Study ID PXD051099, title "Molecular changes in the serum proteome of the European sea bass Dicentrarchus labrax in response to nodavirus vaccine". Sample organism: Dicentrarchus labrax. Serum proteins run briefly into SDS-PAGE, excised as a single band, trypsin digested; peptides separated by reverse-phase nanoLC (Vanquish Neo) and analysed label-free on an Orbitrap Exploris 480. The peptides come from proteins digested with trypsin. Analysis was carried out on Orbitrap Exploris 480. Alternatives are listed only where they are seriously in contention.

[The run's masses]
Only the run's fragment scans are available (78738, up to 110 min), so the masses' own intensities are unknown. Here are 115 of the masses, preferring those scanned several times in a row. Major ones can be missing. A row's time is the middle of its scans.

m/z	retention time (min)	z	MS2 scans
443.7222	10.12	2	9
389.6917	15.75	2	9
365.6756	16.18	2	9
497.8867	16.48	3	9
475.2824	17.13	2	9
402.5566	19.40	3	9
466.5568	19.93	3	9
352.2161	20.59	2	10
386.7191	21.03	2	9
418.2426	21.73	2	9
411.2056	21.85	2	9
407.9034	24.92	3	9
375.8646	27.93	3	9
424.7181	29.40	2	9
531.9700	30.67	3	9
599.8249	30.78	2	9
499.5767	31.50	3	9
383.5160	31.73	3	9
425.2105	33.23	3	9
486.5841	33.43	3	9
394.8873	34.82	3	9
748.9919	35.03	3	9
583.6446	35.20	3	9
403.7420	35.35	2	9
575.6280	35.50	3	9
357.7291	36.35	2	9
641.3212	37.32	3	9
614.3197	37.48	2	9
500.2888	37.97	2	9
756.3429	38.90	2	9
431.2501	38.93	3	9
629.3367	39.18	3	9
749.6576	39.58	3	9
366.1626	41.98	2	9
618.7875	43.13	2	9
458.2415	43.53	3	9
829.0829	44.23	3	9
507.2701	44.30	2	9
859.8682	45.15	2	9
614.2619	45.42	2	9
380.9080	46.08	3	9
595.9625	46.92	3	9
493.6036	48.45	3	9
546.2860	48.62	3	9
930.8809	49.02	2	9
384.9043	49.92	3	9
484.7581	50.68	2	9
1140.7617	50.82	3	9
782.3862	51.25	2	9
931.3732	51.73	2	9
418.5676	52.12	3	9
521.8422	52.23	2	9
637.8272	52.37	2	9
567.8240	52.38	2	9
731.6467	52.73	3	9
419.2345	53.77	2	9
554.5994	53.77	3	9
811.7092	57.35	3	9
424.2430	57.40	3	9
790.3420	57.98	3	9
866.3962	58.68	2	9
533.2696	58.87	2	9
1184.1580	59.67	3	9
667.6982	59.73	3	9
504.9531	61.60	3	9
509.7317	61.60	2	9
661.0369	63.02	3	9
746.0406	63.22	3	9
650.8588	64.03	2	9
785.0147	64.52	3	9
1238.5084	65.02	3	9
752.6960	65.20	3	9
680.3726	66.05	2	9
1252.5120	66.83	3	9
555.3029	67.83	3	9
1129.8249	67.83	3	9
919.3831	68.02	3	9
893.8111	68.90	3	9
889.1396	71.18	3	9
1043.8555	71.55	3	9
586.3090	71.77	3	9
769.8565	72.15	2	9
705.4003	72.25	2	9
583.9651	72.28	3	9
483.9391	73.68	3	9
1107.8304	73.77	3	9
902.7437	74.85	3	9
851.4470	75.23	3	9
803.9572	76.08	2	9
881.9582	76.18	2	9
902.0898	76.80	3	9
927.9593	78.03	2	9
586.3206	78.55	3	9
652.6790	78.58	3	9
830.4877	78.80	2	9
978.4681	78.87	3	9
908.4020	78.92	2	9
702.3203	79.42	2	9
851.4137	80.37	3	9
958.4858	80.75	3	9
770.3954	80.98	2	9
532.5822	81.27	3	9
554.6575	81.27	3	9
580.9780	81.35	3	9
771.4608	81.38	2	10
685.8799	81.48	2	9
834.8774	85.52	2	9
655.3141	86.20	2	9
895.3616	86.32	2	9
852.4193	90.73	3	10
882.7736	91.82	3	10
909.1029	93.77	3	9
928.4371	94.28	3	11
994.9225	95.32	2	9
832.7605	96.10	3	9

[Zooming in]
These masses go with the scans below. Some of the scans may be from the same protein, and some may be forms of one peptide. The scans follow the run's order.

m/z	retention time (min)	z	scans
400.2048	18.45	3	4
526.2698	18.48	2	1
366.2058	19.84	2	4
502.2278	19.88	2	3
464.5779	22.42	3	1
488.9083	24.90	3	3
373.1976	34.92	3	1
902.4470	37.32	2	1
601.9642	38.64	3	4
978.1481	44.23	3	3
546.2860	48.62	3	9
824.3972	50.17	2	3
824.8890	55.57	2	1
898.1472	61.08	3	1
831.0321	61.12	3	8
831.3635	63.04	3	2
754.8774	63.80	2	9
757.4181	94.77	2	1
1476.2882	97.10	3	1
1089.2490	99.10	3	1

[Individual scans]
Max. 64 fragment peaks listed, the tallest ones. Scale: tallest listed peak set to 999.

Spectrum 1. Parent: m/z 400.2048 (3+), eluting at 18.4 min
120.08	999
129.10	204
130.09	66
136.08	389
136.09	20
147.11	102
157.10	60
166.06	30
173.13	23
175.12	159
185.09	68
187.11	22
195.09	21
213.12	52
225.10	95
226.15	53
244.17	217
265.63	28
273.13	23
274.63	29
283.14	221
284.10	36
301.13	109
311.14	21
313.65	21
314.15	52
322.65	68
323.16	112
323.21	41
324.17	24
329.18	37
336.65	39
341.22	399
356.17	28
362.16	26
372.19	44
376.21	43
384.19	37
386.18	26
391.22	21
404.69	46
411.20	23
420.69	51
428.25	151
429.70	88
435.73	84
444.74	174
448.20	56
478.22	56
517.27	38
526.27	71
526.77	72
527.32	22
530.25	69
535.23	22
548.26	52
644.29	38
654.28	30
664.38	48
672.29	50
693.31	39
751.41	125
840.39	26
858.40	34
Putative IDs:
* FYHSHVSPPK (confidence 99%)
Fragment matches:
120.08	999	immonium F
129.10	204	y1-H2O
130.09	66	y1-NH3
136.08	389	immonium Y
136.09	20	none
147.11	102	y1
157.10	60	int SP-CO
166.06	30	none
173.13	23	none
175.12	159	none
185.09	68	int SP
187.11	22	int VS
195.09	21	none
213.12	52	none
225.10	95	int HS
226.15	53	y2-H2O
244.17	217	y2
265.63	28	none
273.13	23	int YH-CO
274.63	29	none
283.14	221	a2
284.10	36	none
301.13	109	int YH
311.14	21	b2
313.65	21	none
314.15	52	none
322.65	68	none
323.16	112	none
323.21	41	y3-H2O
324.17	24	int SHV
329.18	37	none
336.65	39	b5(2+)
341.22	399	y3
356.17	28	none
362.16	26	int HSH
372.19	44	none
376.21	43	y7(2+)
384.19	37	none
386.18	26	b6(2+)
391.22	21	none
404.69	46	none
411.20	23	int SHVS
420.69	51	b7-H2O(2+)
428.25	151	y4
429.70	88	b7(2+)
435.73	84	y8-H2O(2+)
444.74	174	y8(2+)
448.20	56	b3
478.22	56	b8(2+)
517.27	38	y9-H2O(2+)
526.27	71	y9(2+)
526.77	72	y9(2+) isotope
527.32	22	y5
530.25	69	none
535.23	22	b4
548.26	52	none
644.29	38	a5
654.28	30	b5-H2O
664.38	48	y6
672.29	50	b5
693.31	39	none
751.41	125	y7
840.39	26	b7-H2O
858.40	34	b7

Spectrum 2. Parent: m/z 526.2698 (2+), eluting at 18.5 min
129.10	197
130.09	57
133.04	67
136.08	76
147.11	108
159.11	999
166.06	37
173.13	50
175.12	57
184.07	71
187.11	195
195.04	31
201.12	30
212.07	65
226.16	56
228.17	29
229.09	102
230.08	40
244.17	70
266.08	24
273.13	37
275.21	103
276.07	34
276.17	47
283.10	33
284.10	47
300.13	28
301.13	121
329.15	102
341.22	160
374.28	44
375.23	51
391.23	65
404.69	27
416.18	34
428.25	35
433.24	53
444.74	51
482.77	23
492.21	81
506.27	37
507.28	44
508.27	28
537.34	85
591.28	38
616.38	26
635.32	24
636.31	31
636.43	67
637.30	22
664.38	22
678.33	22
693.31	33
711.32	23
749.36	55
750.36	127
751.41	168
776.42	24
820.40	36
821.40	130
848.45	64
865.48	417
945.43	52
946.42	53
Relative to scan 1, the neutral mass is about 147.07 Da lighter. Recurring here: scan 1's y1, y2, y3, y4, y6, y7 and y8(2+). Moved by the same mass, divided by the ion's charge: scan 1's b3 to 301.13 (b2 here), b7 to 711.32 (b6 here), b8(2+) to 404.69 (b7(2+) here).
Putative IDs:
* YHSHVSPPK (confidence 99%)
Fragment matches:
129.10	197	y1-H2O
130.09	57	y1-NH3
133.04	67	none
136.08	76	immonium Y
147.11	108	y1
159.11	999	none
166.06	37	none
173.13	50	none
175.12	57	none
184.07	71	none
187.11	195	none
195.04	31	none
201.12	30	none
212.07	65	none
226.16	56	y2-H2O
228.17	29	none
229.09	102	none
230.08	40	none
244.17	70	y2
266.08	24	none
273.13	37	a2
275.21	103	none
276.07	34	none
276.17	47	none
283.10	33	none
284.10	47	none
300.13	28	none
301.13	121	b2
329.15	102	none
341.22	160	y3
374.28	44	none
375.23	51	none
391.23	65	none
404.69	27	b7(2+)
416.18	34	none
428.25	35	y4
433.24	53	none
444.74	51	y8(2+)
482.77	23	none
492.21	81	none
506.27	37	none
507.28	44	none
508.27	28	none
537.34	85	none
591.28	38	none
616.38	26	none
635.32	24	none
636.31	31	none
636.43	67	none
637.30	22	none
664.38	22	y6
678.33	22	none
693.31	33	b6-H2O
711.32	23	b6
749.36	55	none
750.36	127	none
751.41	168	y7
776.42	24	none
820.40	36	none
821.40	130	none
848.45	64	none
865.48	417	none
945.43	52	none
946.42	53	none

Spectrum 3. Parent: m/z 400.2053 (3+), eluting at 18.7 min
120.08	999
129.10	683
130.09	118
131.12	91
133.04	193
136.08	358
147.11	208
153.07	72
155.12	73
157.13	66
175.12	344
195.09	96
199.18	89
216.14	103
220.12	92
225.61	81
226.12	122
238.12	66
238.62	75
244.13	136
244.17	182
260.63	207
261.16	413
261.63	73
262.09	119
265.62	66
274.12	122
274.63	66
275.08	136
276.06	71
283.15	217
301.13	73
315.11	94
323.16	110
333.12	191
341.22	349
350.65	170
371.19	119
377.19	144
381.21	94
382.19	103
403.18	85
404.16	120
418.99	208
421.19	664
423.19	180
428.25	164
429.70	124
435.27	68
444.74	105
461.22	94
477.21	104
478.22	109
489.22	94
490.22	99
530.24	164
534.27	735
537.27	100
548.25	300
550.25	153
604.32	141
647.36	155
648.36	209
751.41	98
The same precursor as scan 1 and at about the same time. Shared peaks include scan 1's b7(2+), y1, y2, y3, y4, y7 and y8(2+).
Putative IDs:
* FYHSHVSPPK (confidence 99%)
Fragment matches:
120.08	999	immonium F
129.10	683	y1-H2O
130.09	118	y1-NH3
131.12	91	none
133.04	193	none
136.08	358	immonium Y
147.11	208	y1
153.07	72	none
155.12	73	none
157.13	66	none
175.12	344	none
195.09	96	none
199.18	89	none
216.14	103	none
220.12	92	none
225.61	81	none
226.12	122	none
238.12	66	none
238.62	75	none
244.13	136	none
244.17	182	y2
260.63	207	none
261.16	413	none
261.63	73	none
262.09	119	none
265.62	66	none
274.12	122	none
274.63	66	none
275.08	136	none
276.06	71	none
283.15	217	a2
301.13	73	none
315.11	94	none
323.16	110	none
333.12	191	none
341.22	349	y3
350.65	170	none
371.19	119	none
377.19	144	none
381.21	94	none
382.19	103	none
403.18	85	none
404.16	120	none
418.99	208	none
421.19	664	none
423.19	180	none
428.25	164	y4
429.70	124	b7(2+)
435.27	68	none
444.74	105	y8(2+)
461.22	94	none
477.21	104	none
478.22	109	none
489.22	94	none
490.22	99	none
530.24	164	none
534.27	735	none
537.27	100	none
548.25	300	none
550.25	153	none
604.32	141	none
647.36	155	y6-NH3
648.36	209	none
751.41	98	y7

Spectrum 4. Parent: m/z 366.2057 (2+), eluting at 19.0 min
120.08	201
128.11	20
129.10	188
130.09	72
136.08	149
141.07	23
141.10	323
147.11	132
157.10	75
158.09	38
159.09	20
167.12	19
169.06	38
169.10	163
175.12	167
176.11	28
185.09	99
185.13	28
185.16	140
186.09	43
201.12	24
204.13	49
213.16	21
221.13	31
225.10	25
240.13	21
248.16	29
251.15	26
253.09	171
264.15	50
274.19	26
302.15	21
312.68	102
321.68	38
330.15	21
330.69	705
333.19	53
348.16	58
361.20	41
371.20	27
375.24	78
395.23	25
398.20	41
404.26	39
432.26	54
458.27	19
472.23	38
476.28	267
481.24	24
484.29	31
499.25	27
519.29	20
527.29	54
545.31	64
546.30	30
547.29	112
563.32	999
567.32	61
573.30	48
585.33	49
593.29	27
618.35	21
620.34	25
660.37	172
Putative IDs:
* APSTTVR (confidence 99%)
Fragment matches:
120.08	201	none
128.11	20	none
129.10	188	none
130.09	72	none
136.08	149	none
141.07	23	none
141.10	323	a2
147.11	132	none
157.10	75	int PS-CO
158.09	38	y1-NH3
159.09	20	none
167.12	19	none
169.06	38	none
169.10	163	b2
175.12	167	y1
176.11	28	none
185.09	99	int PS
185.13	28	none
185.16	140	none
186.09	43	none
201.12	24	int TV
204.13	49	none
213.16	21	none
221.13	31	none
225.10	25	none
240.13	21	none
248.16	29	none
251.15	26	none
253.09	171	none
264.15	50	none
274.19	26	y2
302.15	21	none
312.68	102	none
321.68	38	y6-H2O(2+)
330.15	21	none
330.69	705	y6(2+)
333.19	53	none
348.16	58	none
361.20	41	none
371.20	27	none
375.24	78	y3
395.23	25	none
398.20	41	none
404.26	39	none
432.26	54	none
458.27	19	y4-H2O
472.23	38	none
476.28	267	y4
481.24	24	none
484.29	31	none
499.25	27	none
519.29	20	none
527.29	54	none
545.31	64	y5-H2O
546.30	30	none
547.29	112	none
563.32	999	y5
567.32	61	none
573.30	48	none
585.33	49	none
593.29	27	none
618.35	21	none
620.34	25	none
660.37	172	y6

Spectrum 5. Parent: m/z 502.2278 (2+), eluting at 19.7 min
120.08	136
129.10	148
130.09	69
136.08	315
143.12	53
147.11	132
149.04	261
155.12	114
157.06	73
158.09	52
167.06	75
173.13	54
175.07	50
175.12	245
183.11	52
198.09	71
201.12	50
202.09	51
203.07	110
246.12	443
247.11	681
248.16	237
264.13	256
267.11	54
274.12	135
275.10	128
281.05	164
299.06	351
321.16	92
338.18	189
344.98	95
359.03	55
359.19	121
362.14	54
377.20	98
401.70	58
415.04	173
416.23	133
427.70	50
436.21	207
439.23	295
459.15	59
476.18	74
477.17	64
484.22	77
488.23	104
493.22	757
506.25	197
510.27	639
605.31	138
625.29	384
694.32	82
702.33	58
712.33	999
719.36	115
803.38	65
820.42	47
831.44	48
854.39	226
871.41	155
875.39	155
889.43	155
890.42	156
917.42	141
Putative IDs:
* QYSDATYR (confidence 99%)
Fragment matches:
120.08	136	none
129.10	148	none
130.09	69	none
136.08	315	immonium Y
143.12	53	none
147.11	132	none
149.04	261	none
155.12	114	none
157.06	73	none
158.09	52	y1-NH3
167.06	75	none
173.13	54	none
175.07	50	int SD-CO
175.12	245	y1
183.11	52	none
198.09	71	none
201.12	50	none
202.09	51	none
203.07	110	int SD
246.12	443	none
247.11	681	none
248.16	237	none
264.13	256	a2
267.11	54	none
274.12	135	b2-H2O
275.10	128	b2-NH3
281.05	164	none
299.06	351	none
321.16	92	y2-NH3
338.18	189	y2
344.98	95	none
359.03	55	none
359.19	121	none
362.14	54	b3-NH3
377.20	98	none
401.70	58	none
415.04	173	none
416.23	133	none
427.70	50	none
436.21	207	none
439.23	295	y3
459.15	59	none
476.18	74	b4-H2O
477.17	64	none
484.22	77	none
488.23	104	none
493.22	757	parent-H2O(2+)
506.25	197	none
510.27	639	y4
605.31	138	none
625.29	384	y5
694.32	82	y6-H2O
702.33	58	none
712.33	999	y6
719.36	115	none
803.38	65	none
820.42	47	none
831.44	48	none
854.39	226	none
871.41	155	none
875.39	155	y7
889.43	155	none
890.42	156	none
917.42	141	none

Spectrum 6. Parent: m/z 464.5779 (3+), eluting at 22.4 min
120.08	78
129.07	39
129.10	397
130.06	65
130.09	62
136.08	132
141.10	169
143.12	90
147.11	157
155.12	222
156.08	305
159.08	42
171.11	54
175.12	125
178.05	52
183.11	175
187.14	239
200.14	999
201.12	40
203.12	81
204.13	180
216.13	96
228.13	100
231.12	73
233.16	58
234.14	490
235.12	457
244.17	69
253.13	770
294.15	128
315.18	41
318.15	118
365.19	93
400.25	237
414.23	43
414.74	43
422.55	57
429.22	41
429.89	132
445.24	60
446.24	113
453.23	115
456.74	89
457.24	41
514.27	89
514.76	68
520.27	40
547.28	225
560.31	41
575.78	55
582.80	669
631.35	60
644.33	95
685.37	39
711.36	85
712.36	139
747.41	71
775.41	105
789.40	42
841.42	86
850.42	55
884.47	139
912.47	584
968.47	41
Putative IDs:
* NIASRPYSIHPH (confidence 99%)
Fragment matches:
120.08	78	none
129.07	39	none
129.10	397	none
130.06	65	none
130.09	62	none
136.08	132	immonium Y
141.10	169	none
143.12	90	none
147.11	157	none
155.12	222	none
156.08	305	y1
159.08	42	none
171.11	54	none
175.12	125	none
178.05	52	none
183.11	175	none
187.14	239	none
200.14	999	a2
201.12	40	none
203.12	81	none
204.13	180	none
216.13	96	none
228.13	100	b2
231.12	73	none
233.16	58	none
234.14	490	none
235.12	457	y2-H2O
244.17	69	none
253.13	770	y2
294.15	128	none
315.18	41	int ASR
318.15	118	none
365.19	93	y9(3+)
400.25	237	none
414.23	43	none
414.74	43	none
422.55	57	none
429.22	41	none
429.89	132	none
445.24	60	none
446.24	113	none
453.23	115	none
456.74	89	none
457.24	41	none
514.27	89	none
514.76	68	none
520.27	40	none
547.28	225	y9(2+)
560.31	41	none
575.78	55	none
582.80	669	y10(2+)
631.35	60	none
644.33	95	none
685.37	39	none
711.36	85	none
712.36	139	none
747.41	71	none
775.41	105	none
789.40	42	none
841.42	86	none
850.42	55	y7
884.47	139	none
912.47	584	none
968.47	41	none

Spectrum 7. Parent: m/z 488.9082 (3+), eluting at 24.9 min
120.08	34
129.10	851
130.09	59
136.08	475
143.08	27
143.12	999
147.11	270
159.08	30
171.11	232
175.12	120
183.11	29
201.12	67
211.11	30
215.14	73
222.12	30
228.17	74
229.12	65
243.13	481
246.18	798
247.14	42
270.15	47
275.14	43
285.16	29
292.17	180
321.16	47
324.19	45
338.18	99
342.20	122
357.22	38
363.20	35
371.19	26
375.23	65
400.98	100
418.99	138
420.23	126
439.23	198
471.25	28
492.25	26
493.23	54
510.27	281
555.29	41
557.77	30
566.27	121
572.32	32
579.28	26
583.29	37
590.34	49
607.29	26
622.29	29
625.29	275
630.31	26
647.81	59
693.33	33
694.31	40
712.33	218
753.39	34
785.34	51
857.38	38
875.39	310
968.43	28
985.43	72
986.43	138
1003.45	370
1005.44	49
Against scan 5, this peptide measures about 461.26 Da heavier. The peaks in common include that scan's y1, y2, y3, y4, y5, y6 and y7.
Putative IDs:
* AVYKQYSDATYR (confidence 99%)
Fragment matches:
120.08	34	none
129.10	851	none
130.09	59	none
136.08	475	immonium Y
143.08	27	none
143.12	999	a2
147.11	270	none
159.08	30	none
171.11	232	b2
175.12	120	y1
183.11	29	none
201.12	67	none
211.11	30	none
215.14	73	none
222.12	30	none
228.17	74	none
229.12	65	none
243.13	481	none
246.18	798	none
247.14	42	none
270.15	47	none
275.14	43	none
285.16	29	none
292.17	180	int YK
321.16	47	y2-NH3
324.19	45	none
338.18	99	y2
342.20	122	none
357.22	38	none
363.20	35	none
371.19	26	none
375.23	65	none
400.98	100	none
418.99	138	none
420.23	126	int YKQ
439.23	198	y3
471.25	28	none
492.25	26	none
493.23	54	y8-H2O(2+)
510.27	281	y4
555.29	41	none
557.77	30	y9-NH3(2+)
566.27	121	y9(2+)
572.32	32	b5-H2O
579.28	26	none
583.29	37	int YKQY
590.34	49	b5
607.29	26	y5-H2O
622.29	29	none
625.29	275	y5
630.31	26	none
647.81	59	y10(2+)
693.33	33	none
694.31	40	y6-H2O
712.33	218	y6
753.39	34	b6
785.34	51	none
857.38	38	y7-H2O
875.39	310	y7
968.43	28	none
985.43	72	y8-H2O
986.43	138	y8-NH3
1003.45	370	y8
1005.44	49	none

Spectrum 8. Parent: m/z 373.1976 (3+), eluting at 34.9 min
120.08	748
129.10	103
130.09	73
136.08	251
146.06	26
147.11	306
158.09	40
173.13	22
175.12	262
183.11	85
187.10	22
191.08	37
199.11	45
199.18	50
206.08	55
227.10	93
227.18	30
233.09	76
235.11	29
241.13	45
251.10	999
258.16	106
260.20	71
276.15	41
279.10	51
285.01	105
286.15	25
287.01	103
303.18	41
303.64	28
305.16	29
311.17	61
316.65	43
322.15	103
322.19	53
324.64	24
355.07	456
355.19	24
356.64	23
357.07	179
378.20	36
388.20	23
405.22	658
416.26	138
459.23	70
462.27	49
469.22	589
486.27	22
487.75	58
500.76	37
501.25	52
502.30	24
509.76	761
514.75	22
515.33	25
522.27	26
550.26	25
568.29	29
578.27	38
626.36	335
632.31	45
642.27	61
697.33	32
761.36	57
Putative IDs:
* VTREYFFR (confidence 99%)
Fragment matches:
120.08	748	immonium F
129.10	103	none
130.09	73	none
136.08	251	immonium Y
146.06	26	none
147.11	306	none
158.09	40	y1-NH3
173.13	22	a2
175.12	262	y1
183.11	85	b2-H2O
187.10	22	none
191.08	37	none
199.11	45	none
199.18	50	none
206.08	55	none
227.10	93	none
227.18	30	none
233.09	76	none
235.11	29	none
241.13	45	none
251.10	999	none
258.16	106	none
260.20	71	none
276.15	41	none
279.10	51	none
285.01	105	none
286.15	25	none
287.01	103	none
303.18	41	none
303.64	28	none
305.16	29	y2-NH3
311.17	61	none
316.65	43	none
322.15	103	none
322.19	53	y2
324.64	24	none
355.07	456	none
355.19	24	none
356.64	23	none
357.07	179	none
378.20	36	none
388.20	23	none
405.22	658	none
416.26	138	none
459.23	70	y6(2+)
462.27	49	none
469.22	589	none
486.27	22	b4
487.75	58	none
500.76	37	y7-H2O(2+)
501.25	52	y7-NH3(2+)
502.30	24	none
509.76	761	y7(2+)
514.75	22	none
515.33	25	none
522.27	26	none
550.26	25	int TREY
568.29	29	none
578.27	38	none
626.36	335	none
632.31	45	y4
642.27	61	none
697.33	32	none
761.36	57	y5

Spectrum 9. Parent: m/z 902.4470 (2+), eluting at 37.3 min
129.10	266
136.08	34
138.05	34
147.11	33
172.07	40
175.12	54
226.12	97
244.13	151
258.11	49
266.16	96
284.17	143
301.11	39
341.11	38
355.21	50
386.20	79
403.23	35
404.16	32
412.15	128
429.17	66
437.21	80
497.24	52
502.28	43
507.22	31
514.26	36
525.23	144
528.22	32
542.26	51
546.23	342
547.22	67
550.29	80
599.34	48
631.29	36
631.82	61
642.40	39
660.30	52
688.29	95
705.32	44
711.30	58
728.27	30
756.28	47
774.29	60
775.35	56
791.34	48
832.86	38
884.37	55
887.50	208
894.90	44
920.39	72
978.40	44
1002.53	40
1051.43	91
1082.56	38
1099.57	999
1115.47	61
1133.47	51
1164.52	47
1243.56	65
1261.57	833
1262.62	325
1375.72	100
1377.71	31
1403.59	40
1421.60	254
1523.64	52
Putative IDs:
* GNEGALYPDGTSPELKR (confidence 98%)
Fragment matches:
129.10	266	none
136.08	34	immonium Y
138.05	34	none
147.11	33	none
172.07	40	b2
175.12	54	y1
226.12	97	none
244.13	151	none
258.11	49	int EGA
266.16	96	none
284.17	143	none
301.11	39	b3
341.11	38	b4-NH3
355.21	50	none
386.20	79	none
403.23	35	none
404.16	32	none
412.15	128	b5-NH3
429.17	66	b5
437.21	80	none
497.24	52	none
502.28	43	none
507.22	31	none
514.26	36	a6
525.23	144	b6-NH3
528.22	32	none
542.26	51	b6
546.23	342	none
547.22	67	none
550.29	80	y10(2+)
599.34	48	none
631.29	36	none
631.82	61	y11(2+)
642.40	39	y5
660.30	52	none
688.29	95	b7-NH3
705.32	44	b7
711.30	58	none
728.27	30	none
756.28	47	none
774.29	60	none
775.35	56	none
791.34	48	none
832.86	38	none
884.37	55	none
887.50	208	y8
894.90	44	none
920.39	72	none
978.40	44	none
1002.53	40	y9
1051.43	91	none
1082.56	38	y10-NH3
1099.57	999	y10
1115.47	61	none
1133.47	51	none
1164.52	47	none
1243.56	65	none
1261.57	833	none
1262.62	325	y11
1375.72	100	y12
1377.71	31	none
1403.59	40	none
1421.60	254	none
1523.64	52	none

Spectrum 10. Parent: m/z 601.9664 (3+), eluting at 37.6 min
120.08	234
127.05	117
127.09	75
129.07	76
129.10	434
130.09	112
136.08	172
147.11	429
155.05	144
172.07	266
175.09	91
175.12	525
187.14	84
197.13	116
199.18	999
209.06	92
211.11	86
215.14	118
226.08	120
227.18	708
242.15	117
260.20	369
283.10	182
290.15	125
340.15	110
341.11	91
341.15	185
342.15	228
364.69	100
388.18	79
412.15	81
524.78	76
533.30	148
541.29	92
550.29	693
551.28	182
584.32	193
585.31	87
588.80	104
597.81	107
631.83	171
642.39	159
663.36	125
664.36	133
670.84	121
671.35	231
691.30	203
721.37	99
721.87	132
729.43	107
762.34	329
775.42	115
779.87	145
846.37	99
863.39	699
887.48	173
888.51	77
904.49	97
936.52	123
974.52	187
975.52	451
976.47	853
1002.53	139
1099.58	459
Same neutral mass as scan 9, at another charge and at about the same time. Recurring here: that scan's b2, y1, y5, y9, y10, y10(2+) and y11(2+).
Putative IDs:
* GNEGALYPDGTSPELKR (confidence 99%)
Fragment matches:
120.08	234	none
127.05	117	none
127.09	75	none
129.07	76	none
129.10	434	none
130.09	112	none
136.08	172	immonium Y
147.11	429	none
155.05	144	b2-NH3
172.07	266	b2
175.09	91	none
175.12	525	y1
187.14	84	none
197.13	116	none
199.18	999	none
209.06	92	none
211.11	86	none
215.14	118	none
226.08	120	none
227.18	708	none
242.15	117	int GAL
260.20	369	none
283.10	182	b3-H2O
290.15	125	none
340.15	110	none
341.11	91	b4-NH3
341.15	185	none
342.15	228	none
364.69	100	none
388.18	79	none
412.15	81	b5-NH3
524.78	76	none
533.30	148	none
541.29	92	y10-H2O(2+)
550.29	693	y10(2+)
551.28	182	none
584.32	193	none
585.31	87	none
588.80	104	none
597.81	107	none
631.83	171	y11(2+)
642.39	159	y5
663.36	125	none
664.36	133	none
670.84	121	none
671.35	231	none
691.30	203	none
721.37	99	none
721.87	132	none
729.43	107	y6
762.34	329	none
775.42	115	none
779.87	145	none
846.37	99	none
863.39	699	none
887.48	173	none
888.51	77	none
904.49	97	none
936.52	123	none
974.52	187	none
975.52	451	none
976.47	853	none
1002.53	139	y9
1099.58	459	y10
Likely co-fragmented peptide: LIITANTADDR (2+, m/z 601.82): 227.18: b2 | 290.15: y2 | 691.30: y6 | 762.34: y7 | 863.39: y8 | 976.47: y9

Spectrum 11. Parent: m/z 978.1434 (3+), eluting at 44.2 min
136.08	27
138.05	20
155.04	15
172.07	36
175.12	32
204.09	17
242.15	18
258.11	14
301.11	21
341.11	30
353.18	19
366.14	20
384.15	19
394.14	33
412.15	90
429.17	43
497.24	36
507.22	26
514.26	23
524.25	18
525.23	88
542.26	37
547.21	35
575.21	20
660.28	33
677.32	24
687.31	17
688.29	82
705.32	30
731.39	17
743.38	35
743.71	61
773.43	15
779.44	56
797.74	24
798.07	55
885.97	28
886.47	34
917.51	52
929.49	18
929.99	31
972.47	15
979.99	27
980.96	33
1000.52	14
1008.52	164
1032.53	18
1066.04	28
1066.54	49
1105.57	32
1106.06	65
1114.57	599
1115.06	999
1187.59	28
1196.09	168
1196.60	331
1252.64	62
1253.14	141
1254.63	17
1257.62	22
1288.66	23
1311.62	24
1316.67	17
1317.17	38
Compared with scan 9, this peptide measures about 1128.53 Da heavier. Recurring here: that scan's b2, b3, b5, b6, b7 and y1. Shifted by that mass, divided by the ion's charge: scan 9's y10(2+) to 1114.57 (y21(2+) here), y11(2+) to 1196.09 (y22(2+) here).
Putative IDs:
* GNEGALYPDGTSPELKRDDSVAPSTTVR (confidence 90%)
Fragment matches:
136.08	27	immonium Y
138.05	20	none
155.04	15	b2-NH3
172.07	36	b2
175.12	32	y1
204.09	17	none
242.15	18	int GAL
258.11	14	int EGA
301.11	21	b3
341.11	30	b4-NH3
353.18	19	none
366.14	20	none
384.15	19	none
394.14	33	none
412.15	90	b5-NH3
429.17	43	b5
497.24	36	none
507.22	26	none
514.26	23	a6
524.25	18	b6-H2O
525.23	88	b6-NH3
542.26	37	b6
547.21	35	none
575.21	20	none
660.28	33	none
677.32	24	a7
687.31	17	b7-H2O
688.29	82	b7-NH3
705.32	30	b7
731.39	17	none
743.38	35	none
743.71	61	none
773.43	15	none
779.44	56	none
797.74	24	none
798.07	55	none
885.97	28	y16(2+)
886.47	34	y16(2+) isotope
917.51	52	y9
929.49	18	y17(2+)
929.99	31	y17(2+) isotope
972.47	15	parent-NH3(3+)
979.99	27	none
980.96	33	none
1000.52	14	none
1008.52	164	y19(2+)
1032.53	18	y10
1066.04	28	y20(2+)
1066.54	49	none
1105.57	32	none
1106.06	65	y21-NH3(2+)
1114.57	599	y21(2+)
1115.06	999	y21(2+) isotope
1187.59	28	y22-NH3(2+)
1196.09	168	y22(2+)
1196.60	331	y22(2+) isotope
1252.64	62	y23(2+)
1253.14	141	y23(2+) isotope
1254.63	17	none
1257.62	22	none
1288.66	23	none
1311.62	24	none
1316.67	17	y25(2+)
1317.17	38	y25(2+) isotope

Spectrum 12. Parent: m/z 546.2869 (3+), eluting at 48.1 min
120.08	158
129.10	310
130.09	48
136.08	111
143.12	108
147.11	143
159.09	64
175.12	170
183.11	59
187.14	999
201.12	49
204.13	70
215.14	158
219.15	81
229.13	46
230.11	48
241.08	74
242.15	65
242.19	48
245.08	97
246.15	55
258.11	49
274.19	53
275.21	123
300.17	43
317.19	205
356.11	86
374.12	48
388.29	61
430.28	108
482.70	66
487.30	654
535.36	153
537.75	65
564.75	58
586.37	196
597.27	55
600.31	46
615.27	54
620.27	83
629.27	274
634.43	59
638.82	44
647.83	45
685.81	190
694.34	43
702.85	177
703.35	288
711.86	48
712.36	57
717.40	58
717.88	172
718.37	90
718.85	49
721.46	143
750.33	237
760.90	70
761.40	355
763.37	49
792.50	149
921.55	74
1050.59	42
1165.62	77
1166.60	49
Putative IDs:
* TLQEDEEASVFLKK (confidence 99%)
Fragment matches:
120.08	158	immonium F
129.10	310	y1-H2O
130.09	48	y1-NH3
136.08	111	none
143.12	108	none
147.11	143	y1
159.09	64	none
175.12	170	none
183.11	59	none
187.14	999	a2
201.12	49	none
204.13	70	none
215.14	158	b2
219.15	81	none
229.13	46	none
230.11	48	none
241.08	74	none
242.15	65	none
242.19	48	none
245.08	97	none
246.15	55	none
258.11	49	none
274.19	53	none
275.21	123	y2
300.17	43	none
317.19	205	none
356.11	86	int EDE-H2O
374.12	48	int EDE
388.29	61	y3
430.28	108	none
482.70	66	none
487.30	654	none
535.36	153	y4
537.75	65	none
564.75	58	none
586.37	196	none
597.27	55	none
600.31	46	none
615.27	54	none
620.27	83	none
629.27	274	none
634.43	59	y5
638.82	44	y11-H2O(2+)
647.83	45	y11(2+)
685.81	190	none
694.34	43	none
702.85	177	y12-H2O(2+)
703.35	288	y12-NH3(2+)
711.86	48	y12(2+)
712.36	57	y12(2+) isotope
717.40	58	none
717.88	172	none
718.37	90	none
718.85	49	none
721.46	143	y6
750.33	237	none
760.90	70	none
761.40	355	none
763.37	49	none
792.50	149	y7
921.55	74	y8
1050.59	42	y9
1165.62	77	y10
1166.60	49	none

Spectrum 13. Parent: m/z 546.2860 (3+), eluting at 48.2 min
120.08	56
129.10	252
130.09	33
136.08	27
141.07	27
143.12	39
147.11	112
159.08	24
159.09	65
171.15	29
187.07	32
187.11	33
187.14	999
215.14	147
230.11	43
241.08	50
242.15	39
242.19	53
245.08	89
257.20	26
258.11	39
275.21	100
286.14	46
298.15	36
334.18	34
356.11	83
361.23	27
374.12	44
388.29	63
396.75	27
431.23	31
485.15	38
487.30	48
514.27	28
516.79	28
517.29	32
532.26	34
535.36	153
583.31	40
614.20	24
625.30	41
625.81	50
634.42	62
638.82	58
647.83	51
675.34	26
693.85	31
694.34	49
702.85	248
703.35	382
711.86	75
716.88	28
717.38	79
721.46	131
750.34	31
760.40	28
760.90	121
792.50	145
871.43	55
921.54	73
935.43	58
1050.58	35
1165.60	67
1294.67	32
Same precursor as scan 12 and at about the same time. Shared peaks include scan 12's y5, y6, y7, y8, y9, y10, y11(2+) and y12(2+).
Putative IDs:
* TLQEDEEASVFLKK (confidence 99%)
Fragment matches:
120.08	56	immonium F
129.10	252	y1-H2O
130.09	33	y1-NH3
136.08	27	none
141.07	27	int AS-H2O
143.12	39	none
147.11	112	y1
159.08	24	int AS
159.09	65	none
171.15	29	none
187.07	32	none
187.11	33	int SV
187.14	999	a2
215.14	147	b2
230.11	43	int QE-CO
241.08	50	none
242.15	39	int LQ
242.19	53	int LK
245.08	89	int ED
257.20	26	y2-H2O
258.11	39	int QE
275.21	100	y2
286.14	46	none
298.15	36	none
334.18	34	int SVF
356.11	83	int EDE-H2O
361.23	27	y6(2+)
374.12	44	int EDE
388.29	63	y3
396.75	27	y7(2+)
431.23	31	none
485.15	38	none
487.30	48	none
514.27	28	none
516.79	28	y9-H2O(2+)
517.29	32	y9-NH3(2+)
532.26	34	none
535.36	153	y4
583.31	40	y10(2+)
614.20	24	none
625.30	41	none
625.81	50	none
634.42	62	y5
638.82	58	y11-H2O(2+)
647.83	51	y11(2+)
675.34	26	none
693.85	31	none
694.34	49	none
702.85	248	y12-H2O(2+)
703.35	382	y12-NH3(2+)
711.86	75	y12(2+)
716.88	28	none
717.38	79	none
721.46	131	y6
750.34	31	none
760.40	28	none
760.90	121	none
792.50	145	y7
871.43	55	none
921.54	73	y8
935.43	58	none
1050.58	35	y9
1165.60	67	y10
1294.67	32	none

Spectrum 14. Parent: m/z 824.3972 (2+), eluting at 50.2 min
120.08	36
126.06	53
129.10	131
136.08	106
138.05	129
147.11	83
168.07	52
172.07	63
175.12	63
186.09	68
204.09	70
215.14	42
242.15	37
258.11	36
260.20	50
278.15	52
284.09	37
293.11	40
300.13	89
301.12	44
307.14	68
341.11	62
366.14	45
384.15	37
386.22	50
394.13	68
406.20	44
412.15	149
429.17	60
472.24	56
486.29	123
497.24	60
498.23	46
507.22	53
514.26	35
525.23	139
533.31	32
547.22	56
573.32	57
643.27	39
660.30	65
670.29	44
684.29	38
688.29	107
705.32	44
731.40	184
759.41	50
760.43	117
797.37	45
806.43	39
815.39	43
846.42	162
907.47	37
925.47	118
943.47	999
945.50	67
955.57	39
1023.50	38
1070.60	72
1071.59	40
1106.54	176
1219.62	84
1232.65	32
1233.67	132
Compared with scan 10, this peptide measures about 156.10 Da lighter. Shared peaks include that scan's b2. Shifted by that mass, divided by the ion's charge: scan 10's y5 to 486.29 (y4 here), y6 to 573.32 (y5 here), y9 to 846.42 (y8 here), y10 to 943.47 (y9 here), y10(2+) to 472.24 (y9(2+) here).
Putative IDs:
* GNEGALYPDGTSPELK (confidence 99%)
Fragment matches:
120.08	36	none
126.06	53	none
129.10	131	y1-H2O
136.08	106	immonium Y
138.05	129	none
147.11	83	y1
168.07	52	none
172.07	63	b2
175.12	63	none
186.09	68	none
204.09	70	none
215.14	42	none
242.15	37	int GAL
258.11	36	int EGA
260.20	50	y2
278.15	52	none
284.09	37	b3-NH3
293.11	40	none
300.13	89	none
301.12	44	b3
307.14	68	none
341.11	62	b4-NH3
366.14	45	none
384.15	37	none
386.22	50	none
394.13	68	none
406.20	44	none
412.15	149	b5-NH3
429.17	60	b5
472.24	56	y9(2+)
486.29	123	y4
497.24	60	none
498.23	46	none
507.22	53	none
514.26	35	none
525.23	139	b6-NH3
533.31	32	none
547.22	56	none
573.32	57	y5
643.27	39	none
660.30	65	none
670.29	44	none
684.29	38	none
688.29	107	b7-NH3
705.32	44	b7
731.40	184	y7
759.41	50	none
760.43	117	none
797.37	45	none
806.43	39	none
815.39	43	parent-H2O(2+)
846.42	162	y8
907.47	37	none
925.47	118	y9-H2O
943.47	999	y9
945.50	67	none
955.57	39	none
1023.50	38	none
1070.60	72	none
1071.59	40	none
1106.54	176	y10
1219.62	84	y11
1232.65	32	none
1233.67	132	none

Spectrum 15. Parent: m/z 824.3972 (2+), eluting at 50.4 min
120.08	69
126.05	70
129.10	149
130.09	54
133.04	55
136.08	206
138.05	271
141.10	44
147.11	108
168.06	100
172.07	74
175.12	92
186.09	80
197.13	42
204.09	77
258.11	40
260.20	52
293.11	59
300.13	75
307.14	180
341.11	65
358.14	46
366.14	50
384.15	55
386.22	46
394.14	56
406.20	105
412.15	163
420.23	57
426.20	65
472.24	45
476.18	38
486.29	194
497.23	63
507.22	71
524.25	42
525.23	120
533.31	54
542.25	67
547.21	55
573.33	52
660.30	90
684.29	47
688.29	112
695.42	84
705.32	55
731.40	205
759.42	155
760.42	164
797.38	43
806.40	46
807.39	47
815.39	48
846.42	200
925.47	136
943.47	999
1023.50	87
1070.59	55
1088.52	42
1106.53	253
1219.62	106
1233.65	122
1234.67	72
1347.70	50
The same precursor as scan 14 and at about the same time. Recurring here: that scan's y4, y5, y7, y8, y9, y9(2+), y10 and y11.
Putative IDs:
* GNEGALYPDGTSPELK (confidence 99%)
Fragment matches:
120.08	69	none
126.05	70	none
129.10	149	y1-H2O
130.09	54	y1-NH3
133.04	55	none
136.08	206	immonium Y
138.05	271	none
141.10	44	none
147.11	108	y1
168.06	100	none
172.07	74	b2
175.12	92	none
186.09	80	none
197.13	42	none
204.09	77	none
258.11	40	int EGA
260.20	52	y2
293.11	59	none
300.13	75	none
307.14	180	none
341.11	65	b4-NH3
358.14	46	b4
366.14	50	none
384.15	55	none
386.22	46	none
394.14	56	none
406.20	105	none
412.15	163	b5-NH3
420.23	57	none
426.20	65	none
472.24	45	y9(2+)
476.18	38	none
486.29	194	y4
497.23	63	none
507.22	71	none
524.25	42	b6-H2O
525.23	120	b6-NH3
533.31	54	none
542.25	67	b6
547.21	55	none
573.33	52	y5
660.30	90	none
684.29	47	none
688.29	112	b7-NH3
695.42	84	none
705.32	55	b7
731.40	205	y7
759.42	155	none
760.42	164	none
797.38	43	none
806.40	46	none
807.39	47	none
815.39	48	parent-H2O(2+)
846.42	200	y8
925.47	136	y9-H2O
943.47	999	y9
1023.50	87	none
1070.59	55	none
1088.52	42	y10-H2O
1106.53	253	y10
1219.62	106	y11
1233.65	122	none
1234.67	72	none
1347.70	50	y13

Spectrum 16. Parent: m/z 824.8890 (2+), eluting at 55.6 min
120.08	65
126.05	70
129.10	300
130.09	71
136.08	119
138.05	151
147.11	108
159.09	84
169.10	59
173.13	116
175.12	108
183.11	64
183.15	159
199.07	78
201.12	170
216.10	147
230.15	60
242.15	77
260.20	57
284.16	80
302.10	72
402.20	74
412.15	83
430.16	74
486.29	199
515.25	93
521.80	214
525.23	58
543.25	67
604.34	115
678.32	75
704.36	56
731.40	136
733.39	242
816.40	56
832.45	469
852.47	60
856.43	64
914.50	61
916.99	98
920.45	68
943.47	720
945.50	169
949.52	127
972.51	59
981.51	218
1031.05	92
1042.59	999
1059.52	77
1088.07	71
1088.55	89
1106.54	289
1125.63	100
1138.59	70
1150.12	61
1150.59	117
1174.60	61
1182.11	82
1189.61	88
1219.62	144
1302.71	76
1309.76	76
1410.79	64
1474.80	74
Against scan 14, the neutral mass is about 0.98 Da heavier. The peaks in common include scan 14's y1, y2, y4, y7, y9, y10 and y11. Shifted by that mass: that scan's b3 to 302.10, b5 to 430.16.
Putative IDs:
* GN[Deamidated]EGALYPDGTSPELK (confidence 98%)
Fragment matches:
120.08	65	none
126.05	70	none
129.10	300	y1-H2O
130.09	71	y1-NH3
136.08	119	immonium Y
138.05	151	none
147.11	108	y1
159.09	84	none
169.10	59	none
173.13	116	none
175.12	108	none
183.11	64	none
183.15	159	none
199.07	78	none
201.12	170	none
216.10	147	none
230.15	60	none
242.15	77	int GAL
260.20	57	y2
284.16	80	none
302.10	72	b3
402.20	74	none
412.15	83	b5-H2O
430.16	74	b5
486.29	199	y4
515.25	93	none
521.80	214	none
525.23	58	b6-H2O
543.25	67	b6
604.34	115	none
678.32	75	none
704.36	56	none
731.40	136	y7
733.39	242	none
816.40	56	none
832.45	469	none
852.47	60	none
856.43	64	none
914.50	61	none
916.99	98	none
920.45	68	none
943.47	720	y9
945.50	169	none
949.52	127	none
972.51	59	none
981.51	218	none
1031.05	92	none
1042.59	999	none
1059.52	77	none
1088.07	71	none
1088.55	89	none
1106.54	289	y10
1125.63	100	none
1138.59	70	none
1150.12	61	none
1150.59	117	none
1174.60	61	none
1182.11	82	none
1189.61	88	none
1219.62	144	y11
1302.71	76	none
1309.76	76	none
1410.79	64	none
1474.80	74	none

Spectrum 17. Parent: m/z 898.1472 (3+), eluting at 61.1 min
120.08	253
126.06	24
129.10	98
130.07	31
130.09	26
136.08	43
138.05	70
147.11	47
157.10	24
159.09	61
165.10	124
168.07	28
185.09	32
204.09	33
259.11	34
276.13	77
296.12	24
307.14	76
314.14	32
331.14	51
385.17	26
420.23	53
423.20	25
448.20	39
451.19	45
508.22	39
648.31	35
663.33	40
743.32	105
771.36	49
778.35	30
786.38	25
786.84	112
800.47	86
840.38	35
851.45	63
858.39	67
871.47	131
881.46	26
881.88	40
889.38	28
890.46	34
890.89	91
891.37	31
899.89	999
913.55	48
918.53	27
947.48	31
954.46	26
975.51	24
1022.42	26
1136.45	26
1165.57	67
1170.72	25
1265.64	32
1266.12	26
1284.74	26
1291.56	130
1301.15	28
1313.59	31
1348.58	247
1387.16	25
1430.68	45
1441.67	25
Compared with scan 1, the neutral mass is about 1493.83 Da heavier. The peaks in common include that scan's b3, b7 and y1.
Putative IDs:
* FYHSHVSPPKDINSGLIGPLIIC[Carbamidomethyl]K (confidence 90%)
Fragment matches:
120.08	253	immonium F
126.06	24	none
129.10	98	y1-H2O
130.07	31	none
130.09	26	y1-NH3
136.08	43	immonium Y
138.05	70	none
147.11	47	y1
157.10	24	none
159.09	61	none
165.10	124	none
168.07	28	none
185.09	32	none
204.09	33	none
259.11	34	none
276.13	77	none
296.12	24	none
307.14	76	y2
314.14	32	none
331.14	51	none
385.17	26	none
420.23	53	y3
423.20	25	none
448.20	39	b3
451.19	45	none
508.22	39	none
648.31	35	b11(2+)
663.33	40	none
743.32	105	none
771.36	49	b6
778.35	30	none
786.38	25	none
786.84	112	none
800.47	86	y7
840.38	35	b7-H2O
851.45	63	none
858.39	67	b7
871.47	131	none
881.46	26	none
881.88	40	none
889.38	28	none
890.46	34	b16(2+)
890.89	91	none
891.37	31	none
899.89	999	none
913.55	48	y8
918.53	27	none
947.48	31	none
954.46	26	none
975.51	24	b18(2+)
1022.42	26	none
1136.45	26	none
1165.57	67	none
1170.72	25	none
1265.64	32	none
1266.12	26	none
1284.74	26	y12
1291.56	130	none
1301.15	28	none
1313.59	31	none
1348.58	247	none
1387.16	25	none
1430.68	45	none
1441.67	25	none

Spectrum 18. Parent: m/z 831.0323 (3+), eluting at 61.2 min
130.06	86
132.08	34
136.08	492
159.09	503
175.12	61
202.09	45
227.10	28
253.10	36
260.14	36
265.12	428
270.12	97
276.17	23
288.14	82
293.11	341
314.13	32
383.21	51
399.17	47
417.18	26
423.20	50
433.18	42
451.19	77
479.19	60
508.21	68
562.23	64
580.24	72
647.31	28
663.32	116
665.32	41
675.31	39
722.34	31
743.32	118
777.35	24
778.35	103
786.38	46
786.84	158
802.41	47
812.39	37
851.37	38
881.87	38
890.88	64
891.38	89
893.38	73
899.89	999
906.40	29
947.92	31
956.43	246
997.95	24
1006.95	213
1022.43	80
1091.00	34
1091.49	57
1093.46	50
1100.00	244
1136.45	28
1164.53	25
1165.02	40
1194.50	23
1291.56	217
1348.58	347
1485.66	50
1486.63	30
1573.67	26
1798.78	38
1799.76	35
Putative IDs:
* YEWTLPESHGPTAEDDNC[Carbamidomethyl]LTR (confidence 99%)
Fragment matches:
130.06	86	none
132.08	34	none
136.08	492	immonium Y
159.09	503	immonium W
175.12	61	y1
202.09	45	none
227.10	28	int PE
253.10	36	none
260.14	36	int WT-CO
265.12	428	a2
270.12	97	int WT-H2O
276.17	23	y2
288.14	82	int WT
293.11	341	b2
314.13	32	int PES
383.21	51	none
399.17	47	int EWT-H2O
417.18	26	int EWT
423.20	50	none
433.18	42	none
451.19	77	a3
479.19	60	b3
508.21	68	int PESHG
562.23	64	b4-H2O
580.24	72	b4
647.31	28	none
663.32	116	y5
665.32	41	none
675.31	39	b5-H2O
722.34	31	none
743.32	118	y13(2+)
777.35	24	none
778.35	103	y6
786.38	46	none
786.84	158	y14(2+)
802.41	47	none
812.39	37	none
851.37	38	y15(2+)
881.87	38	none
890.88	64	y16-H2O(2+)
891.38	89	y16-NH3(2+)
893.38	73	y7
899.89	999	y16(2+)
906.40	29	none
947.92	31	y17-NH3(2+)
956.43	246	y17(2+)
997.95	24	y18-H2O(2+)
1006.95	213	y18(2+)
1022.43	80	y8
1091.00	34	none
1091.49	57	y19-NH3(2+)
1093.46	50	y9
1100.00	244	y19(2+)
1136.45	28	none
1164.53	25	y20(2+)
1165.02	40	none
1194.50	23	y10
1291.56	217	y11
1348.58	347	y12
1485.66	50	none
1486.63	30	none
1573.67	26	none
1798.78	38	y16
1799.76	35	none

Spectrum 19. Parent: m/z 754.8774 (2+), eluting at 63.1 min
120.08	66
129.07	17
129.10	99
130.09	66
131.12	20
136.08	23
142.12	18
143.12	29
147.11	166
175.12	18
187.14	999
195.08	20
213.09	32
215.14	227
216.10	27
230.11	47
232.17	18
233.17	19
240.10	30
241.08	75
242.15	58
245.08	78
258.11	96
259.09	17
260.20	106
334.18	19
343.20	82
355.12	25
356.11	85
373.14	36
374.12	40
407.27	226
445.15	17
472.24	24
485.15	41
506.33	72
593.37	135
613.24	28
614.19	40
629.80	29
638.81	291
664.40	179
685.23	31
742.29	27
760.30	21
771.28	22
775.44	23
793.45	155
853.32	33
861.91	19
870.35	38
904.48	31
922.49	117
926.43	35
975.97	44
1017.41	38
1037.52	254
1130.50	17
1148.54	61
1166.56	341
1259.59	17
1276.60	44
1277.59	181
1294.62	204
Compared with scan 13, this peptide measures about 128.10 Da lighter. Shared peaks include scan 13's b2 and y1. Moved by the same mass: scan 13's y3 to 260.20 (y2 here), y4 to 407.27 (y3 here), y5 to 506.33 (y4 here), y6 to 593.37 (y5 here), y7 to 664.40 (y6 here).
Putative IDs:
* TLQEDEEASVFLK (confidence 99%)
Fragment matches:
120.08	66	immonium F
129.07	17	none
129.10	99	y1-H2O
130.09	66	y1-NH3
131.12	20	none
136.08	23	none
142.12	18	none
143.12	29	none
147.11	166	y1
175.12	18	none
187.14	999	a2
195.08	20	none
213.09	32	none
215.14	227	b2
216.10	27	none
230.11	47	int QE-CO
232.17	18	none
233.17	19	none
240.10	30	int QE-H2O
241.08	75	none
242.15	58	int LQ
245.08	78	int ED
258.11	96	int QE
259.09	17	none
260.20	106	y2
334.18	19	int SVF
343.20	82	b3
355.12	25	int QED-H2O
356.11	85	int EDE-H2O
373.14	36	int QED
374.12	40	int EDE
407.27	226	y3
445.15	17	int DEEA
472.24	24	b4
485.15	41	none
506.33	72	y4
593.37	135	y5
613.24	28	none
614.19	40	none
629.80	29	none
638.81	291	y11-H2O(2+)
664.40	179	y6
685.23	31	none
742.29	27	none
760.30	21	none
771.28	22	none
775.44	23	y7-H2O
793.45	155	y7
853.32	33	none
861.91	19	none
870.35	38	none
904.48	31	y8-H2O
922.49	117	y8
926.43	35	none
975.97	44	none
1017.41	38	none
1037.52	254	y9
1130.50	17	none
1148.54	61	y10-H2O
1166.56	341	y10
1259.59	17	none
1276.60	44	y11-H2O
1277.59	181	y11-NH3
1294.62	204	y11

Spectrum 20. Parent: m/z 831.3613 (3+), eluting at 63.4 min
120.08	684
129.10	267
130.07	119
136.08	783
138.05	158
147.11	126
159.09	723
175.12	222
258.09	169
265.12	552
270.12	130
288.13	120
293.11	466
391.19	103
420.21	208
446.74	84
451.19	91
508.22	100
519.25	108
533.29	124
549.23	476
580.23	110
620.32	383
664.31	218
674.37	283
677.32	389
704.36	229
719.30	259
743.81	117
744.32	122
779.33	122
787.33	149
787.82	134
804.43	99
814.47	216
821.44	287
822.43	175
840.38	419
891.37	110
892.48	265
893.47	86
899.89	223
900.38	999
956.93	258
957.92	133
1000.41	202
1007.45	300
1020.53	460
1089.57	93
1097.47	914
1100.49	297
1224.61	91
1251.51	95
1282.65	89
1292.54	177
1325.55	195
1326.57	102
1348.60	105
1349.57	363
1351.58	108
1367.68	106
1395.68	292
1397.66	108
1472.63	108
Compared with scan 18, this peptide measures about 0.99 Da heavier. Recurring here: that scan's b2, b4 and y1. Moved by the same mass, divided by the ion's charge: scan 18's y5 to 664.31, y6 to 779.33, y11 to 1292.54, y12 to 1349.57, y13(2+) to 743.81.
Putative IDs:
* YEWTLPESHGPTAEDDN[Deamidated]C[Carbamidomethyl]LTR (confidence 90%)
Fragment matches:
120.08	684	none
129.10	267	none
130.07	119	none
136.08	783	immonium Y
138.05	158	none
147.11	126	none
159.09	723	immonium W
175.12	222	y1
258.09	169	none
265.12	552	a2
270.12	130	none
288.13	120	none
293.11	466	b2
391.19	103	none
420.21	208	none
446.74	84	none
451.19	91	int PESH
508.22	100	int PESHG
519.25	108	none
533.29	124	none
549.23	476	none
580.23	110	b4
620.32	383	none
664.31	218	y5
674.37	283	none
677.32	389	none
704.36	229	none
719.30	259	none
743.81	117	y13(2+)
744.32	122	y13(2+) isotope
779.33	122	y6
787.33	149	y14(2+)
787.82	134	none
804.43	99	none
814.47	216	none
821.44	287	none
822.43	175	none
840.38	419	none
891.37	110	y16-H2O(2+)
892.48	265	none
893.47	86	none
899.89	223	none
900.38	999	y16(2+)
956.93	258	y17(2+)
957.92	133	none
1000.41	202	none
1007.45	300	y18(2+)
1020.53	460	none
1089.57	93	none
1097.47	914	none
1100.49	297	y19(2+)
1224.61	91	none
1251.51	95	none
1282.65	89	none
1292.54	177	y11
1325.55	195	none
1326.57	102	none
1348.60	105	none
1349.57	363	y12
1351.58	108	none
1367.68	106	none
1395.68	292	none
1397.66	108	none
1472.63	108	none

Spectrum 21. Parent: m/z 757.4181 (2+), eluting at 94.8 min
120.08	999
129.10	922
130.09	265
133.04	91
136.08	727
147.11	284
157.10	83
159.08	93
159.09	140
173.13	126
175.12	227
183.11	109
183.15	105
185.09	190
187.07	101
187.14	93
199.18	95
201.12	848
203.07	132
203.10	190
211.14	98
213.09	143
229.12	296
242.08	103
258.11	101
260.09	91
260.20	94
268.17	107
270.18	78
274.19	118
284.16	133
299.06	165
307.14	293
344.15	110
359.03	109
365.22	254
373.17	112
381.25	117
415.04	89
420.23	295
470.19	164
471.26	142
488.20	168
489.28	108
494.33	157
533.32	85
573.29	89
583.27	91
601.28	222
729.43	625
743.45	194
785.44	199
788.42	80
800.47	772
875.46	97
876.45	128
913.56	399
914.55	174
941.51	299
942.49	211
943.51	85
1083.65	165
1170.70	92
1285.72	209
Relative to scan 17, this peptide measures about 1178.60 Da lighter. Recurring here: that scan's y1, y2, y3, y7 and y8.
Putative IDs:
* DIN[Deamidated]SGLIGPLIIC[Carbamidomethyl]K (confidence 99%)
Fragment matches:
120.08	999	none
129.10	922	y1-H2O
130.09	265	y1-NH3
133.04	91	immonium C(cam)
136.08	727	none
147.11	284	y1
157.10	83	none
159.08	93	none
159.09	140	none
173.13	126	none
175.12	227	none
183.11	109	none
183.15	105	none
185.09	190	none
187.07	101	none
187.14	93	none
199.18	95	none
201.12	848	a2
203.07	132	none
203.10	190	none
211.14	98	none
213.09	143	none
229.12	296	b2
242.08	103	int N[Deamidated]SG-H2O
258.11	101	none
260.09	91	int N[Deamidated]SG
260.20	94	none
268.17	107	int IGP
270.18	78	none
274.19	118	none
284.16	133	none
299.06	165	none
307.14	293	y2
344.15	110	b3
359.03	109	none
365.22	254	none
373.17	112	int IN[Deamidated]SG
381.25	117	int LIGP
415.04	89	none
420.23	295	y3
470.19	164	b5-H2O
471.26	142	none
488.20	168	b5
489.28	108	none
494.33	157	none
533.32	85	y4
573.29	89	a6
583.27	91	b6-H2O
601.28	222	b6
729.43	625	none
743.45	194	y6
785.44	199	none
788.42	80	none
800.47	772	y7
875.46	97	none
876.45	128	none
913.56	399	y8
914.55	174	none
941.51	299	none
942.49	211	none
943.51	85	none
1083.65	165	y10
1170.70	92	y11
1285.72	209	y12

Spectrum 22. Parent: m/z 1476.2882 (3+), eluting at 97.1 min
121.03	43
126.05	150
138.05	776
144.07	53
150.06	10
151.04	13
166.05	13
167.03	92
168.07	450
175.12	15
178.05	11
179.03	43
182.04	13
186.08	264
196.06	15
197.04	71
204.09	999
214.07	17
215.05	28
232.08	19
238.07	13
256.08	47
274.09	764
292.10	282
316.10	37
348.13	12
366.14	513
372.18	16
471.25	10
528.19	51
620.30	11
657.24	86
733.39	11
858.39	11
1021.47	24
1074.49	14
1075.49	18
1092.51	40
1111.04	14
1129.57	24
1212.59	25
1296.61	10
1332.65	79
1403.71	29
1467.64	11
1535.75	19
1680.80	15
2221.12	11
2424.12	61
Putative IDs:
* IEEVSWNYAPSGMNIIQN[Glycan:HexNAc4Hex5NeuAc2]R as its M+1 isotope (confidence 90%)
Fragment matches:
121.03	43	none
126.05	150	none
138.05	776	oxonium HexNAc fragment
144.07	53	oxonium HexNAc fragment
150.06	10	none
151.04	13	none
166.05	13	none
167.03	92	none
168.07	450	oxonium HexNAc-2H2O
175.12	15	y1
178.05	11	none
179.03	43	none
182.04	13	none
186.08	264	oxonium HexNAc-H2O
196.06	15	none
197.04	71	none
204.09	999	oxonium HexNAc
214.07	17	none
215.05	28	none
232.08	19	none
238.07	13	none
256.08	47	none
274.09	764	oxonium NeuAc-H2O
292.10	282	oxonium NeuAc
316.10	37	none
348.13	12	none
366.14	513	oxonium HexHexNAc
372.18	16	b3
471.25	10	b4
528.19	51	oxonium Hex2HexNAc
620.30	11	none
657.24	86	oxonium HexHexNAcNeuAc
733.39	11	none
858.39	11	b7
1021.47	24	b8
1074.49	14	b9-H2O
1075.49	18	b9-NH3
1092.51	40	b9
1111.04	14	Y0(2+)
1129.57	24	y10
1212.59	25	Y1(2+)
1296.61	10	none
1332.65	79	none
1403.71	29	none
1467.64	11	none
1535.75	19	none
1680.80	15	none
2221.12	11	none
2424.12	61	Y1

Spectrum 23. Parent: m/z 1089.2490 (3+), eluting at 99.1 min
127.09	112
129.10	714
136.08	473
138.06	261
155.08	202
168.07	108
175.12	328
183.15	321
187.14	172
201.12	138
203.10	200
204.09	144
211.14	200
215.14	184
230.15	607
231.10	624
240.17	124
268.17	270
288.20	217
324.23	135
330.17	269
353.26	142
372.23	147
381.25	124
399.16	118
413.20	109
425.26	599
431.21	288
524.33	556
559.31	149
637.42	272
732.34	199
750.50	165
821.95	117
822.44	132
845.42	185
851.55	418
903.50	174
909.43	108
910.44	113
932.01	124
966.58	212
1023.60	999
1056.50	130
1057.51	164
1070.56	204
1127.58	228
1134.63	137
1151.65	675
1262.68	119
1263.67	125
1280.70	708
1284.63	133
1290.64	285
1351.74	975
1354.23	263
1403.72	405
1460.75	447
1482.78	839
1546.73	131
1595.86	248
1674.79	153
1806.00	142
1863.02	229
Putative IDs:
* TEVTKPDWLGYLGPLLMAEQGDTLIVHLR (confidence 99%)
Fragment matches:
127.09	112	int GP-CO
129.10	714	none
136.08	473	immonium Y
138.06	261	none
155.08	202	int GP
168.07	108	none
175.12	328	y1
183.15	321	int PL-CO
187.14	172	int TL-CO
201.12	138	int VT
203.10	200	a2
204.09	144	none
211.14	200	int PL
215.14	184	int TL
230.15	607	int TK
231.10	624	b2
240.17	124	none
268.17	270	int LGP
288.20	217	y2
324.23	135	int PLL
330.17	269	b3
353.26	142	none
372.23	147	none
381.25	124	int LGPL
399.16	118	none
413.20	109	b4-H2O
425.26	599	y3
431.21	288	b4
524.33	556	y4
559.31	149	b5
637.42	272	y5
732.34	199	int PDWLGY
750.50	165	y6
821.95	117	none
822.44	132	none
845.42	185	none
851.55	418	y7
903.50	174	y16(2+)
909.43	108	none
910.44	113	none
932.01	124	y17(2+)
966.58	212	y8
1023.60	999	y9
1056.50	130	none
1057.51	164	none
1070.56	204	b9
1127.58	228	b10
1134.63	137	y10-NH3
1151.65	675	y10
1262.68	119	none
1263.67	125	y11-NH3
1280.70	708	y11
1284.63	133	none
1290.64	285	b11
1351.74	975	y12
1354.23	263	y24(2+)
1403.72	405	b12
1460.75	447	b13
1482.78	839	y13
1546.73	131	none
1595.86	248	y14
1674.79	153	none
1806.00	142	y16
1863.02	229	y17

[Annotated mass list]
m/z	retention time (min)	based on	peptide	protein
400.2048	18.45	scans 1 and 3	FYHSHVSPPK	Hephaestin (A0A8C4EKL5)
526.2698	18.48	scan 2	YHSHVSPPK	Hephaestin (A0A8C4EKL5)
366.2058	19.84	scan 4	APSTTVR	Hephaestin (A0A8C4EKL5)
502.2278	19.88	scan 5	QYSDATYR	Hephaestin (A0A8C4EKL5)
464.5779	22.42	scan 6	NIASRPYSIHPH	Hephaestin (A0A8C4EKL5)
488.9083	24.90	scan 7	AVYKQYSDATYR	Hephaestin (A0A8C4EKL5)
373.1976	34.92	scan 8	VTREYFFR	Hephaestin (A0A8C4EKL5)
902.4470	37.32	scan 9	GNEGALYPDGTSPELKR	Hephaestin (A0A8C4EKL5)
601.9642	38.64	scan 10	GNEGALYPDGTSPELKR	Hephaestin (A0A8C4EKL5)
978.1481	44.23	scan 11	GNEGALYPDGTSPELKRDDSVAPSTTVR	Hephaestin (A0A8C4EKL5)
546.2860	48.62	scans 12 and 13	TLQEDEEASVFLKK	Hephaestin (A0A8C4EKL5)
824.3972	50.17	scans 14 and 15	GNEGALYPDGTSPELK	Hephaestin (A0A8C4EKL5)
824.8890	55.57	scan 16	GN[Deamidated]EGALYPDGTSPELK	Hephaestin (A0A8C4EKL5)
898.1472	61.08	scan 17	FYHSHVSPPKDINSGLIGPLIIC[Carbamidomethyl]K	Hephaestin (A0A8C4EKL5)
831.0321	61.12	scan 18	YEWTLPESHGPTAEDDNC[Carbamidomethyl]LTR	Hephaestin (A0A8C4EKL5)
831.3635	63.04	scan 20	YEWTLPESHGPTAEDDN[Deamidated]C[Carbamidomethyl]LTR	Hephaestin (A0A8C4EKL5)
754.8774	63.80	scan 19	TLQEDEEASVFLK	Hephaestin (A0A8C4EKL5)
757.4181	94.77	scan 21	DIN[Deamidated]SGLIGPLIIC[Carbamidomethyl]K	Hephaestin (A0A8C4EKL5)
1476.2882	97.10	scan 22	IEEVSWNYAPSGMNIIQN[Glycan:HexNAc4Hex5NeuAc2]R as its M+1 isotope	Hephaestin (A0A8C4EKL5)
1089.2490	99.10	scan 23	TEVTKPDWLGYLGPLLMAEQGDTLIVHLR	Hephaestin (A0A8C4EKL5)

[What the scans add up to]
- Scans 1, 2, 3, 4, 5, 6, 7, 8, 9, 10, 11, 12, 13, 14, 15, 16, 17, 18, 19, 20, 21, 22 and 23: 17 peptides of Hephaestin (cp, A0A8C4EKL5). These scans cover residues 22-62, 74-126 and 133-205 of its 1073 residues.